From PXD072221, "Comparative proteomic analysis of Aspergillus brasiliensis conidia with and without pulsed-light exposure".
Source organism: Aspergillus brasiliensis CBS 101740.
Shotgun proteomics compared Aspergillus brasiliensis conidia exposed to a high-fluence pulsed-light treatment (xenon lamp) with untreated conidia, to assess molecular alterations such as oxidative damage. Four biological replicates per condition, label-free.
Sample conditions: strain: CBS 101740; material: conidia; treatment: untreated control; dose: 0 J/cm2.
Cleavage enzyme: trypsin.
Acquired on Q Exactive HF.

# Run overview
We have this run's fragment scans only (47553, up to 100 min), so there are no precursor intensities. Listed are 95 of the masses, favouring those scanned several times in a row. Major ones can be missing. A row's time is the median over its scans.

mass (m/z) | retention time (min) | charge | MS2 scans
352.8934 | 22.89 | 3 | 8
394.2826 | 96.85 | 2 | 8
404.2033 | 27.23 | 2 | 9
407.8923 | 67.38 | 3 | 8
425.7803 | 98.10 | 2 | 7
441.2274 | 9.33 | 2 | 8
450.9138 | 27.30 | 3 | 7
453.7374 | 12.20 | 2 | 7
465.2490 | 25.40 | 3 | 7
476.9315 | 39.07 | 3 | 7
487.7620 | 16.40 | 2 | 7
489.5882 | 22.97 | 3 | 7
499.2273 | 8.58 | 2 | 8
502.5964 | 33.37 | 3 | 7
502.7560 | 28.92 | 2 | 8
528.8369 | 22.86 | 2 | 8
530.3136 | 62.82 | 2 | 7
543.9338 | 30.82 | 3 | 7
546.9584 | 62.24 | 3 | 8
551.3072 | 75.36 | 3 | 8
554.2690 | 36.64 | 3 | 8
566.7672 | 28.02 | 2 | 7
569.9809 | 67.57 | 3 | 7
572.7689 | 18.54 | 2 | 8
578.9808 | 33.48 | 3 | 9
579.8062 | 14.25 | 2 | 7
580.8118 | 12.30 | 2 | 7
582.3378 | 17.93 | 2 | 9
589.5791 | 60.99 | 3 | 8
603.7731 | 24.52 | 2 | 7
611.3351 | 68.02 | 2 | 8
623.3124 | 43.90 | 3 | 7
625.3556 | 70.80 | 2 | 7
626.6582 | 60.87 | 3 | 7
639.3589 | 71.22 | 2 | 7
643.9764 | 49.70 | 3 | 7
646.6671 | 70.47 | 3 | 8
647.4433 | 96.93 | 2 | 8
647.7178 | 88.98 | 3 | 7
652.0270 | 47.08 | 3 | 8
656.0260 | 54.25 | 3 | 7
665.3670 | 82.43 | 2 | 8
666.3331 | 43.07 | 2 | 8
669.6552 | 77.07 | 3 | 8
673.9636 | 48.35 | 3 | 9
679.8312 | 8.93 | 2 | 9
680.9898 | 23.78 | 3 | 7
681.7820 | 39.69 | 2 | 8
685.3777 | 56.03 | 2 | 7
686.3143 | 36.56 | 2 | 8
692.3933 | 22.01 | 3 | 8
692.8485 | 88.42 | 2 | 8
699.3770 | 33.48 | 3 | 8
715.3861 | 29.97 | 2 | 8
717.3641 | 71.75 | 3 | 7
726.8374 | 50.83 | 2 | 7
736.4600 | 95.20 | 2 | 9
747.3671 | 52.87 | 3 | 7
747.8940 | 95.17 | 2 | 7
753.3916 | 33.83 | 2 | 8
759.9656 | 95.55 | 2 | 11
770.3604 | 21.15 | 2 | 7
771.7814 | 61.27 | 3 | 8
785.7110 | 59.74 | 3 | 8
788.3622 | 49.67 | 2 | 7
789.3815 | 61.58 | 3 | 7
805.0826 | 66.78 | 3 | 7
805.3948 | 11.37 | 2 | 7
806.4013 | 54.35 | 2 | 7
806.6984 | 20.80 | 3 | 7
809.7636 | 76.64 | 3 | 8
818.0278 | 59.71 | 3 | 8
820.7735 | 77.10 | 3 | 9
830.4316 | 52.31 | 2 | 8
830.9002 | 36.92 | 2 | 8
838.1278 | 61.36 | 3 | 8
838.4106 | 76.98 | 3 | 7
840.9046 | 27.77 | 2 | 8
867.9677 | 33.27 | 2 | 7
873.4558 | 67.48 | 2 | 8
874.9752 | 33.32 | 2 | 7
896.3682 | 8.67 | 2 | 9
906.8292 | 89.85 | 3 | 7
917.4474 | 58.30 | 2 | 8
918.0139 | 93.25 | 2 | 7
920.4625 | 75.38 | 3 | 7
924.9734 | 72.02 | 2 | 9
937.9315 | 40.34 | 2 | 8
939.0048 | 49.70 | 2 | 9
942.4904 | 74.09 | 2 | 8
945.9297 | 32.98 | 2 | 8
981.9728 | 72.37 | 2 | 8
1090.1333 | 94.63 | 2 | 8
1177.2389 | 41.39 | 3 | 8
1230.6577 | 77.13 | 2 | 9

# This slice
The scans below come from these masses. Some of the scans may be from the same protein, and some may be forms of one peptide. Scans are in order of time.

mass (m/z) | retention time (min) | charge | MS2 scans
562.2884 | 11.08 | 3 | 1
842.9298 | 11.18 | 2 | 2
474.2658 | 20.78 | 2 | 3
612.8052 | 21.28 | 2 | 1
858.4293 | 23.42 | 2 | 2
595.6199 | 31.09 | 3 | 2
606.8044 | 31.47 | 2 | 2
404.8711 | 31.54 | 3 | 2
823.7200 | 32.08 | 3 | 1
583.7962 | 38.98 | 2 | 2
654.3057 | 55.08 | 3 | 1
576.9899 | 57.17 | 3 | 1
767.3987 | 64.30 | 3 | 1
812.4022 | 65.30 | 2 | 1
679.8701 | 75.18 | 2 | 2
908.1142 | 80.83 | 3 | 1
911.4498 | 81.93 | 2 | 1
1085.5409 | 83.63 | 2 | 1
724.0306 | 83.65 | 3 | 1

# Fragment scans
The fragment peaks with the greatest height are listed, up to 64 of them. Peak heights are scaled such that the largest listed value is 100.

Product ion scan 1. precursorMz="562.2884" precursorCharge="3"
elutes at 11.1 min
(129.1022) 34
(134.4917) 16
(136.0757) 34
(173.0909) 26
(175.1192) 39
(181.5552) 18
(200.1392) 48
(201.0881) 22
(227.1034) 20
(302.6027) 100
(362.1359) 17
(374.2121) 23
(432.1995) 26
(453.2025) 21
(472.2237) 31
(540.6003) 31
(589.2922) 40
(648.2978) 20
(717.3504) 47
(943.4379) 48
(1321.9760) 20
Possible peptides:
#1 TSQKPVTPEQGEEVR, fairly high
Peak labels:
- y8, 943.4379
- y6, 717.3504
- y5, 589.2922
- y1, 175.1192
- y8++, 472.2237

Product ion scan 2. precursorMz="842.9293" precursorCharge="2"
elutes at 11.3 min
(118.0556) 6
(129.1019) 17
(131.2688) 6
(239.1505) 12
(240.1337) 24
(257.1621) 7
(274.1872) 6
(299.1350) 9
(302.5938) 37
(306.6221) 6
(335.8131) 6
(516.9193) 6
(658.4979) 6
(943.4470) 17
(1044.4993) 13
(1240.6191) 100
Possible peptides:
#1 TSQKPVTPEQGEEVR, fairly high
Peak labels:
- y11, 1240.6191
- y8, 943.4470
- y9, 1044.4993
- b3-H2O, 299.1350
- y2-NH3, 257.1621
- y2, 274.1872

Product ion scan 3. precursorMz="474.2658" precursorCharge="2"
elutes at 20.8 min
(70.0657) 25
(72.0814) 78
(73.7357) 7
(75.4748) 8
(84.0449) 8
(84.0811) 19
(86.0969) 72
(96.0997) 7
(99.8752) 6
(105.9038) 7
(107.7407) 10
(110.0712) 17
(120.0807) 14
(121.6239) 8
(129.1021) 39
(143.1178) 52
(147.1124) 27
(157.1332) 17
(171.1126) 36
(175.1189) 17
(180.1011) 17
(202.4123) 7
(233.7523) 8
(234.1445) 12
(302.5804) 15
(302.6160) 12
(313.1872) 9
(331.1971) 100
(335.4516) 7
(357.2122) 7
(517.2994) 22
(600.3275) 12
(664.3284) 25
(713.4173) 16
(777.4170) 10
Possible peptides:
#1 VALM(+15.99)SVPSK, high
Peak labels:
- y3, 331.1971
- immonium V, 72.0814
- immonium L/I, 86.0969
- a2, 143.1178
- y1-H2O, 129.1021
- b2, 171.1126
- y1, 147.1124
- y6, 664.3284
- immonium P, 70.0657
- y5, 517.2994
- immonium K-NH3, 84.0811
- y7-CH4SO, 713.4173
- y2, 234.1445
- y7, 777.4170
- y3-H2O, 313.1872

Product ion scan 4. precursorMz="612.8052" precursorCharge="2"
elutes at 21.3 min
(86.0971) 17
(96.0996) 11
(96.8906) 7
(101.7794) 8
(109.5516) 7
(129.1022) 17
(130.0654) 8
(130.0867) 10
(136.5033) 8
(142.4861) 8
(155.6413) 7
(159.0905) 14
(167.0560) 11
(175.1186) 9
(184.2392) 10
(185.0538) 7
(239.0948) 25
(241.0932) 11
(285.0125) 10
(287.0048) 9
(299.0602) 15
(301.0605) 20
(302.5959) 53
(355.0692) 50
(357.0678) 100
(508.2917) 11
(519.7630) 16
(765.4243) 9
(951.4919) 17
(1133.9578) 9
Possible peptides:
#1 WSADEKYVAR, fairly high
Peak labels:
- y8, 951.4919
- y9++, 519.7630
- immonium W, 159.0905
- y4, 508.2917
- y6, 765.4243
- y1, 175.1186

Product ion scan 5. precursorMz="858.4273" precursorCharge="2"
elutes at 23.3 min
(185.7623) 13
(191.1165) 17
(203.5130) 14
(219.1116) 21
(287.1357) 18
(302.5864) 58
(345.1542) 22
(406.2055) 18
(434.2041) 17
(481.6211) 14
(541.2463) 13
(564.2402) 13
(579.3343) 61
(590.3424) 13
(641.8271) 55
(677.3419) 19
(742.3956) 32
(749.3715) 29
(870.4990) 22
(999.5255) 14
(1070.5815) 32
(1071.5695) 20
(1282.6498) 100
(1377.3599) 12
Possible peptides:
#1 AFSGAPDAEKYPHVAR, high
Peak labels:
- y11, 1282.6498
- y5, 579.3343
- y11++, 641.8271
- y9, 1070.5815
- y6, 742.3956
- y14++, 749.3715
- y7, 870.4990
- b4-H2O, 345.1542
- b2, 219.1116
- y12++, 677.3419
- a5, 406.2055
- a2, 191.1165
- b5, 434.2041
- y8, 999.5255

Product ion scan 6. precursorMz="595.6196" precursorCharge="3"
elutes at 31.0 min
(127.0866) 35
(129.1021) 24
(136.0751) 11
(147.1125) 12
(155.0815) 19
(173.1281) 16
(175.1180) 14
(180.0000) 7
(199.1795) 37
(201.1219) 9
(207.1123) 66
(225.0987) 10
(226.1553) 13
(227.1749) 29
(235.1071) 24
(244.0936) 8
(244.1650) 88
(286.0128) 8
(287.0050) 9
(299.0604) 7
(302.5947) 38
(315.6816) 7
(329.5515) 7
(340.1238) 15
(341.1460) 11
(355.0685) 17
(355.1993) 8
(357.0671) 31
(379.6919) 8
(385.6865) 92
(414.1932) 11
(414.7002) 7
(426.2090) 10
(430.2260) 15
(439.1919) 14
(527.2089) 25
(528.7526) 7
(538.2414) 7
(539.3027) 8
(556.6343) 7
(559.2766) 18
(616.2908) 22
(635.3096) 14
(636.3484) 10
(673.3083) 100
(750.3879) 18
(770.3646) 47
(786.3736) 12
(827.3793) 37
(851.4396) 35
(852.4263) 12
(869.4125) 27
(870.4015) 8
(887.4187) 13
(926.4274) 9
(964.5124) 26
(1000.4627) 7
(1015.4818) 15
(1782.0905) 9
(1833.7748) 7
Possible peptides:
#1 SFVSHDLTAGPGGEGEPK, high
Peak labels:
- y7, 673.3083
- y8++, 385.6865
- y2, 244.1650
- a2, 207.1123
- y8, 770.3646
- y9, 827.3793
- internal GP-CO, 127.0866
- b8-H2O, 869.4125
- internal PGGEGE, 527.2089
- y1-H2O, 129.1021
- b2, 235.1071
- y6, 616.2908
- internal GP, 155.0815
- y5, 559.2766
- y4, 430.2260
- b10, 1015.4818
- internal SHD, 340.1238
- internal VSHD, 439.1919
- b8, 887.4187
- y2-H2O, 226.1553
- y1, 147.1125
- b7, 786.3736
- y9++, 414.1932
- internal PGGE, 341.1460
- internal SH, 225.0987
- y3-H2O, 355.1993
- internal GGE, 244.0936

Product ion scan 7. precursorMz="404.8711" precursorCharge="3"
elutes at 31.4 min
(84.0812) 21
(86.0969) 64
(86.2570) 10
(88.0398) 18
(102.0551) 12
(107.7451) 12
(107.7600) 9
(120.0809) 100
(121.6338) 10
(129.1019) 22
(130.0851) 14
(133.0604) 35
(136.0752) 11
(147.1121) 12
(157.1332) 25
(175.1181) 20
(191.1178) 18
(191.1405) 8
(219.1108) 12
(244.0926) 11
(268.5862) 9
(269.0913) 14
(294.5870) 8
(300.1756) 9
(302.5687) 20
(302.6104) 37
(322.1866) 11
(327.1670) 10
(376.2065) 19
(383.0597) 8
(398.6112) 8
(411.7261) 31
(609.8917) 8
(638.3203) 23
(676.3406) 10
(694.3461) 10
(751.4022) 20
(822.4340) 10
Possible peptides:
#1 DQFALYRGDK, high
Peak labels:
- immonium F, 120.0809
- immonium L/I, 86.0969
- y7++, 411.7261
- y5, 638.3203
- y1-H2O, 129.1019
- immonium K-NH3, 84.0812
- y6, 751.4022
- y6++, 376.2065
- a1, 88.0398
- internal FA-CO, 191.1178
- y1-NH3, 130.0851
- y1, 147.1121
- internal FA, 219.1108
- immonium Y, 136.0752
- b2, 244.0926
- y7, 822.4340

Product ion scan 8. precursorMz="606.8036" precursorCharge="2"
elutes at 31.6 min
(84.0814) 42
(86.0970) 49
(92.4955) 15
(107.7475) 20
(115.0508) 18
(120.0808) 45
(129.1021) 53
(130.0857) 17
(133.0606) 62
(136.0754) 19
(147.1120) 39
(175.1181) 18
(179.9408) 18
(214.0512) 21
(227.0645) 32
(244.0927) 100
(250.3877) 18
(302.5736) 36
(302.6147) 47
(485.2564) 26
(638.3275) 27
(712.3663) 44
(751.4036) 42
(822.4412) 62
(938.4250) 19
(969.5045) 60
Same neutral mass as scan 7, in a different charge state and at about the same time. The peaks in common include that scan's b2, y1, y5, y6 and y7.
Possible peptides:
#1 DQFALYRGDK, high
Peak labels:
- b2, 244.0927
- y7, 822.4412
- y8, 969.5045
- y1-H2O, 129.1021
- immonium L/I, 86.0970
- immonium F, 120.0808
- y6, 751.4036
- immonium K-NH3, 84.0814
- y1, 147.1120
- b2-NH3, 227.0645
- y5, 638.3275
- y8++, 485.2564
- immonium Y, 136.0754
- y1-NH3, 130.0857

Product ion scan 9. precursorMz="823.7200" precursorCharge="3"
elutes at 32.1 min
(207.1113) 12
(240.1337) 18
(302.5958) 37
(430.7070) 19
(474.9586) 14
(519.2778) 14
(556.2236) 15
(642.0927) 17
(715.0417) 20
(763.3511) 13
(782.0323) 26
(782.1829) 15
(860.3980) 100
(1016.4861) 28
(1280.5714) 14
Possible peptides:
#1 EKEM(+15.99)LAEEKDAYGVPEDVDSAK, low
Peak labels:
- y8, 860.3980
- y10, 1016.4861
- y8++, 430.7070
- b2-H2O, 240.1337
- internal PEDVD, 556.2236
- y5, 519.2778
- y7, 763.3511

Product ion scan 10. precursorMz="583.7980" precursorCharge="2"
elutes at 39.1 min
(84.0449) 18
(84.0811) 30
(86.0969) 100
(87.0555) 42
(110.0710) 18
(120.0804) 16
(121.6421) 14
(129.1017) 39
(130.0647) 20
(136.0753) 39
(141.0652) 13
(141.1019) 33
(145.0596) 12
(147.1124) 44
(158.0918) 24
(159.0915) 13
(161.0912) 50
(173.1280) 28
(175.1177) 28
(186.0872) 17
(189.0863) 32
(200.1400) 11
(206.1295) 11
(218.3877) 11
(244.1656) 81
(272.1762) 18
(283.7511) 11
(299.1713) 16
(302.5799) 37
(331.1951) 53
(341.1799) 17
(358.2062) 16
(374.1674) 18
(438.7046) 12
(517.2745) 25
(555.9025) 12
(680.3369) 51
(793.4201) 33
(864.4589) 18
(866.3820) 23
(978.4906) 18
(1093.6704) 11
Possible peptides:
#1 TSNAIYWSPK, high
Peak labels:
- immonium L/I, 86.0969
- y2, 244.1656
- y3, 331.1951
- y5, 680.3369
- a2, 161.0912
- y1, 147.1124
- immonium N, 87.0555
- immonium Y, 136.0753
- y1-H2O, 129.1017
- y6, 793.4201
- b2, 189.0863
- immonium K-NH3, 84.0811
- y4, 517.2745
- internal NA-CO, 158.0918
- b4, 374.1674
- y7, 864.4589
- internal NA, 186.0872
- internal NAI, 299.1713
- immonium W, 159.0915

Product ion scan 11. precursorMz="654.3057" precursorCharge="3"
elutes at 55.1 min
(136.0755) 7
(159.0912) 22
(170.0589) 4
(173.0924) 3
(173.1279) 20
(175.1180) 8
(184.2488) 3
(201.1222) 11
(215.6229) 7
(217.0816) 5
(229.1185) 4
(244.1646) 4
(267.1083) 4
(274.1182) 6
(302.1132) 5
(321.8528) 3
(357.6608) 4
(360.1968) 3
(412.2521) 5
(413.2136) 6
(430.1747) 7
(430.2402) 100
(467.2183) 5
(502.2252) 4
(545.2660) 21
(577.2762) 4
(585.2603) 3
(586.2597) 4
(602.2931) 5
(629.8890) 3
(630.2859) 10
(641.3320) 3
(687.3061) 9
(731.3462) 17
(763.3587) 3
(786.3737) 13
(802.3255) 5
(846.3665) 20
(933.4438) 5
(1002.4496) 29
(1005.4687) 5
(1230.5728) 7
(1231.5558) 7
Possible peptides:
#1 TVEHYGVTDIDWDPTGR, high
Peak labels:
- y4, 430.2402
- b9, 1002.4496
- immonium W, 159.0912
- y5, 545.2660
- a2, 173.1279
- y7, 846.3665
- y6, 731.3462
- b7, 786.3737
- b2, 201.1222
- b5, 630.2859
- b6, 687.3061
- y1, 175.1180
- y4++, 215.6229
- immonium Y, 136.0755
- internal DW-CO, 274.1182
- y4-NH3, 413.2136
- a5, 602.2931
- internal DW, 302.1132
- b4, 467.2183
- internal TD, 217.0816
- y6-NH3++, 357.6608
- internal VE, 229.1185
- internal EH, 267.1083

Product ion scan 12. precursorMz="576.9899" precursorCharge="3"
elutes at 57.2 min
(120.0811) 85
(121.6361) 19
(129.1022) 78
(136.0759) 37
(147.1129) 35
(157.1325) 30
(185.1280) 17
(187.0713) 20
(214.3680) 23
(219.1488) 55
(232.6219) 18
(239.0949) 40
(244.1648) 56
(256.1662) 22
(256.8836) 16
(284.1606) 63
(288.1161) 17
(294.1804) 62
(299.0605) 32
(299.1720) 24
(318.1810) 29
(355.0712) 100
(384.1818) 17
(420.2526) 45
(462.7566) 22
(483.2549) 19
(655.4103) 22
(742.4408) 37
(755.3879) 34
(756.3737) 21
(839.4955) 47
Possible peptides:
#1 FVAITTGEAPSGAAVLPK, fairly high
Peak labels:
- immonium F, 120.0811
- y1-H2O, 129.1022
- y2, 244.1648
- a2, 219.1488
- y9, 839.4955
- y9++, 420.2526
- y8, 742.4408
- y1, 147.1129
- b3, 318.1810
- internal GAAV, 299.1720
- y7, 655.4103
- internal PSGAAV, 483.2549
- internal TGE, 288.1161

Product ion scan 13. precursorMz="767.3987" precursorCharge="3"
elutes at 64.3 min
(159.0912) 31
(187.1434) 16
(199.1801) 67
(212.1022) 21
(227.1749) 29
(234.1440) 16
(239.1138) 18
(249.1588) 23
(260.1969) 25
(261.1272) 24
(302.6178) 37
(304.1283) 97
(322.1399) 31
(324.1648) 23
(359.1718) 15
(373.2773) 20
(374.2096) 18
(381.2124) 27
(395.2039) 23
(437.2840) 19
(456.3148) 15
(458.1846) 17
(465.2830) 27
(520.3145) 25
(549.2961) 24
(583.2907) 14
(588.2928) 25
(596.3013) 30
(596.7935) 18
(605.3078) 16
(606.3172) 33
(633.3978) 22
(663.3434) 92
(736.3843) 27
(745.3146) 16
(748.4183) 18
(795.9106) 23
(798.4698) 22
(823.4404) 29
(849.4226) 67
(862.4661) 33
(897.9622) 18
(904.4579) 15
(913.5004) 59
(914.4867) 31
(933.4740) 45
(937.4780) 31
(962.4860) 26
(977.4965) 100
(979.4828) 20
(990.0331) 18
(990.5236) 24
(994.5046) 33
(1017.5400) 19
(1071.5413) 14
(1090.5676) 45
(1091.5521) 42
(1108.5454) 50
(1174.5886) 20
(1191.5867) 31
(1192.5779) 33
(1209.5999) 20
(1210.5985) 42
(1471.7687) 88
Possible peptides:
#1 GTYLASVHPQGVQLWGGPAFSK, high
Peak labels:
- b3-H2O, 304.1283
- y7, 663.3434
- y14, 1471.7687
- y8, 849.4226
- y18++, 933.4740
- y10, 1090.5676
- b12, 1210.5985
- y6, 606.3172
- b3, 322.1399
- immonium W, 159.0912
- y14++, 736.3843
- y3, 381.2124
- y5, 549.2961
- y15-H2O++, 795.9106
- internal ASVH, 395.2039
- internal SVH, 324.1648
- internal GGP, 212.1022
- y19++, 990.0331
- y17++, 897.9622
- y2, 234.1440
- y20++, 1071.5413
Further peaks fit a co-eluting peptide: IITHPNFNGNTLDNDIM(+15.99)LIK, 3+, precursor 767.06. Ions: b2 227.1749, y2 260.1969, y3 373.2773, b4 465.2830, y4 520.3145, y5 633.3978, b7 823.4404, y7 862.4661, y8 977.4965, b9 994.5046, b10 1108.5454, b11 1209.5999

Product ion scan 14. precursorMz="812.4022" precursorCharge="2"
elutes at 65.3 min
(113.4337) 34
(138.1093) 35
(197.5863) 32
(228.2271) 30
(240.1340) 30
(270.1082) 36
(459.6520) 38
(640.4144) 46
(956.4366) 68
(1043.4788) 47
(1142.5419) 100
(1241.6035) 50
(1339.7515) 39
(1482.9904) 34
Possible peptides:
#1 DGPIVVSPGTFYSER, fairly high
Peak labels:
- y10, 1142.5419
- y8, 956.4366
- y11, 1241.6035
- y9, 1043.4788
- b3, 270.1082

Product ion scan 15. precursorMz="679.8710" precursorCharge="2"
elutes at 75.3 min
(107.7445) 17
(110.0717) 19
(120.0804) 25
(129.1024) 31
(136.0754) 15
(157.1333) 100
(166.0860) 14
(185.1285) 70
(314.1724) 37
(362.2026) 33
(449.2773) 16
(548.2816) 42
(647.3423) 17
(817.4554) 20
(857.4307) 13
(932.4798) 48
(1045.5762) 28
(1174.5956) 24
Possible peptides:
#1 AIEIDGLVWGASK, high
Peak labels:
- a2, 157.1333
- b2, 185.1285
- y9, 932.4798
- y5, 548.2816
- b3, 314.1724
- y4, 362.2026
- y1-H2O, 129.1024
- y10, 1045.5762
- y11, 1174.5956
- y8, 817.4554
- y6, 647.3423

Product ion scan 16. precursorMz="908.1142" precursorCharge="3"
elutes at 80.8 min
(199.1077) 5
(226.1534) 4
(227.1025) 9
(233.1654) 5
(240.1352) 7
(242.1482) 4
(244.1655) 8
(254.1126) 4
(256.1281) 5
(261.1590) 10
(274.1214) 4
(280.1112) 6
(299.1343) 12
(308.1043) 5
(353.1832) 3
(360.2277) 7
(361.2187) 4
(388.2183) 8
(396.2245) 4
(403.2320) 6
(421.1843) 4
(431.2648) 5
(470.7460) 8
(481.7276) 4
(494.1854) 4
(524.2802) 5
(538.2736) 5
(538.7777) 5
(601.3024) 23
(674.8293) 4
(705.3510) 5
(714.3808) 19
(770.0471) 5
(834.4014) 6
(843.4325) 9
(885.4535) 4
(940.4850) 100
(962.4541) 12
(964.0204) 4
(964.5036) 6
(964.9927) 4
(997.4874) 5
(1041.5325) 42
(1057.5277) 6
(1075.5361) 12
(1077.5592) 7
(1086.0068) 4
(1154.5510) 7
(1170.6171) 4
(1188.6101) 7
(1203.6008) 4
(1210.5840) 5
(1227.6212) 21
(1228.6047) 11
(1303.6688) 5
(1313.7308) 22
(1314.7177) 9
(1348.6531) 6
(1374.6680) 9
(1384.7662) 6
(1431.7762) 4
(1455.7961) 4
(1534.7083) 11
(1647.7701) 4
Possible peptides:
#1 EGVKQYEQLLC(+57.02)FWTPEIGSNPAR, high
Peak labels:
- y9, 940.4850
- y10, 1041.5325
- y6, 601.3024
- y11, 1227.6212
- y7, 714.3808
- b9, 1075.5361
- internal SNP, 299.1343
- b8, 962.4541
- y13, 1534.7083
- internal PE, 227.1025
- y12, 1374.6680
- y8, 843.4325
- y9++, 470.7460
- b10, 1188.6101
- b7, 834.4014
- b9-H2O, 1057.5277
- b11, 1348.6531
- internal C(+57.02)F-CO, 280.1112
- y11-NH3, 1210.5840
- b4-NH3++, 199.1077
- b9++ iso1, 538.7777
- b5-H2O, 524.2802
- b9++, 538.2736
- b6, 705.3510
- internal C(+57.02)F, 308.1043
- internal QL, 242.1482
- b10-H2O, 1170.6171
- b8++, 481.7276
- b4-H2O, 396.2245
- internal LC(+57.02), 274.1214
- y14, 1647.7701
- b11++, 674.8293
- internal C(+57.02)FW, 494.1854
- b6++, 353.1832

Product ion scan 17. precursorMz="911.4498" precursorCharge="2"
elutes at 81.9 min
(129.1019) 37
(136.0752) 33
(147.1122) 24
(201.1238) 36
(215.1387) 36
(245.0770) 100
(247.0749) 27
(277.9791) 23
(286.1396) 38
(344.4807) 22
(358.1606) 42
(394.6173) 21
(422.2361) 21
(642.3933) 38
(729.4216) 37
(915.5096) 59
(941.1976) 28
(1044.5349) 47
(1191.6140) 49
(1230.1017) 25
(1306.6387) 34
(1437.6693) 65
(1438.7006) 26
Possible peptides:
#1 IDGVMDFEWSPATVVR, high
Peak labels:
- y12, 1437.6693
- y8, 915.5096
- y10, 1191.6140
- y9, 1044.5349
- y6, 642.3933
- b3, 286.1396
- y7, 729.4216
- a2, 201.1238
- y11, 1306.6387
- internal MD, 247.0749

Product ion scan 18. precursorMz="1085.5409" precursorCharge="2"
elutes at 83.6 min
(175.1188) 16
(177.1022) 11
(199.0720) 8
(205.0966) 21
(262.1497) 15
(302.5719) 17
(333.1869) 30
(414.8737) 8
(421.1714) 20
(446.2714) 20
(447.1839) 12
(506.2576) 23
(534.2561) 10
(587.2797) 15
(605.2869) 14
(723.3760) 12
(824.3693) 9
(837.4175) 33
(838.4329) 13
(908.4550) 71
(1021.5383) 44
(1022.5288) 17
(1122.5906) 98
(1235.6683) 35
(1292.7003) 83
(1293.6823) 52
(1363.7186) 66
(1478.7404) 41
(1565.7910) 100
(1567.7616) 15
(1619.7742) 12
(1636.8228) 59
Possible peptides:
#1 GFTDLASDAGLTLANNYLASR, high
Peak labels:
- y15, 1565.7910
- y10, 1122.5906
- y12, 1292.7003
- y8, 908.4550
- y13, 1363.7186
- y16, 1636.8228
- y9, 1021.5383
- y14, 1478.7404
- y11, 1235.6683
- y7, 837.4175
- y3, 333.1869
- a5, 506.2576
- b2, 205.0966
- y4, 446.2714
- b4, 421.1714
- y1, 175.1188
- y2, 262.1497
- b6-H2O, 587.2797
- b6, 605.2869
- y6, 723.3760
- a2, 177.1022
- b5, 534.2561

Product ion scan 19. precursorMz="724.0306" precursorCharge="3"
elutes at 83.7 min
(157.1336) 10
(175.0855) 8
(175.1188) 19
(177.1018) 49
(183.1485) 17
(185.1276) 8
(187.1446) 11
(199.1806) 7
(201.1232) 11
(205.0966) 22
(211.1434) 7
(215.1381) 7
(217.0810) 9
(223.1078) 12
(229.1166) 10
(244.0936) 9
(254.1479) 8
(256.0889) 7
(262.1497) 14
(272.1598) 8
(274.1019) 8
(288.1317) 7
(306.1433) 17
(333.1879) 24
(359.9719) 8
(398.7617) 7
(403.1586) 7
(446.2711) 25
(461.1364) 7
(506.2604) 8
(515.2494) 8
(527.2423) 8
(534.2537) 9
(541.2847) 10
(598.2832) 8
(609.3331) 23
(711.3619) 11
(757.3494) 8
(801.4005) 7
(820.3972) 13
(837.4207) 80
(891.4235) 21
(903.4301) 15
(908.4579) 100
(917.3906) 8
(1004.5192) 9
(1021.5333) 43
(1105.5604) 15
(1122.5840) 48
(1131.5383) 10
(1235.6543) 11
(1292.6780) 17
Same neutral mass as scan 18, in a different charge state and at about the same time. The peaks in common include scan 18's y3, y4, y7, y8, y9, y10, y11 and y12.
Possible peptides:
#1 GFTDLASDAGLTLANNYLASR, high
Peak labels:
- y8, 908.4579
- y7, 837.4207
- a2, 177.1018
- y10, 1122.5840
- y9, 1021.5333
- y4, 446.2711
- y3, 333.1879
- y5, 609.3331
- b2, 205.0966
- y8-NH3, 891.4235
- y1, 175.1188
- y12, 1292.6780
- b3, 306.1433
- y10-NH3, 1105.5604
- y2, 262.1497
- y7-NH3, 820.3972
- internal DL-CO, 201.1232
- y11, 1235.6543
- internal LT-CO, 187.1446
- b12-H2O, 1131.5383
- internal LA-CO, 157.1336
- internal DL, 229.1166
- y9-NH3, 1004.5192
- internal TD, 217.0810
- internal DAG, 244.0936
- b5, 534.2537
- a5, 506.2604
- internal LAS, 272.1598
- internal LAS-H2O, 254.1479
- b10-H2O, 917.3906
- internal LA, 185.1276
- internal ASD, 274.1019
- internal LT, 215.1381
- b4-H2O, 403.1586
- b3-H2O, 288.1317

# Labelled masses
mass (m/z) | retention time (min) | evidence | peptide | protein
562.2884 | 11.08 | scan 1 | TSQKPVTPEQGEEVR | GTP-binding protein rhoA (A0A1L9UGC6)
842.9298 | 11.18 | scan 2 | TSQKPVTPEQGEEVR | GTP-binding protein rhoA (A0A1L9UGC6)
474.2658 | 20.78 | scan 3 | VALM(+15.99)SVPSK | PRT1
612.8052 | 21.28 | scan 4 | WSADEKYVAR | PRT1
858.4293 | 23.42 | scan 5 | AFSGAPDAEKYPHVAR | Elongation factor 1-beta (A0A1L9UQJ0)
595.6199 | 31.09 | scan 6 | SFVSHDLTAGPGGEGEPK | PRT1
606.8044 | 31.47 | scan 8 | DQFALYRGDK | PRT1
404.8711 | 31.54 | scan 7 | DQFALYRGDK | PRT1
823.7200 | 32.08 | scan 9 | EKEM(+15.99)LAEEKDAYGVPEDVDSAK (uncertain) | PRT1, if the peptide is right
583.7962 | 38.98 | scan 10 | TSNAIYWSPK | PRT1
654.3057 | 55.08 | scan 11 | TVEHYGVTDIDWDPTGR | PRT1
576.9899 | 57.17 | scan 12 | FVAITTGEAPSGAAVLPK | PRT1
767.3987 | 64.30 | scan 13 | GTYLASVHPQGVQLWGGPAFSK | PRT1
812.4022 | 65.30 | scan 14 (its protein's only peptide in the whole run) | DGPIVVSPGTFYSER | Glucose-methanol-choline oxidoreductase N-terminal domain-containing protein (A0A1L9U7F0) (rests on one peptide)
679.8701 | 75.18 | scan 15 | AIEIDGLVWGASK | Elongation factor 1-beta (A0A1L9UQJ0)
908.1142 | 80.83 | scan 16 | EGVKQYEQLLC(+57.02)FWTPEIGSNPAR | PRT1
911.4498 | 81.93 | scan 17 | IDGVMDFEWSPATVVR | PRT1
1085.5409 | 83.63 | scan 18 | GFTDLASDAGLTLANNYLASR | Elongation factor 1-beta (A0A1L9UQJ0)
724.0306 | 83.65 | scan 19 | GFTDLASDAGLTLANNYLASR | Elongation factor 1-beta (A0A1L9UQJ0)

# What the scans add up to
- Scans 3, 4, 6, 7, 8, 10, 11, 12, 13, 16 and 17: 10 peptides of Eukaryotic translation initiation factor 3 subunit B (PRT1, A0A1L9UT52). These scans cover residues 165-174, 206-227, 287-304, 314-323, 348-395, 472-489, 517-526 and 570-586 of its 740 residues. Scan 9 may belong here too.
- Scans 5, 15, 18 and 19: 3 peptides of Elongation factor 1-beta (ASPBRDRAFT_120976, A0A1L9UQJ0). These scans cover residues 2-22, 40-55 and 165-177 of its 304 residues.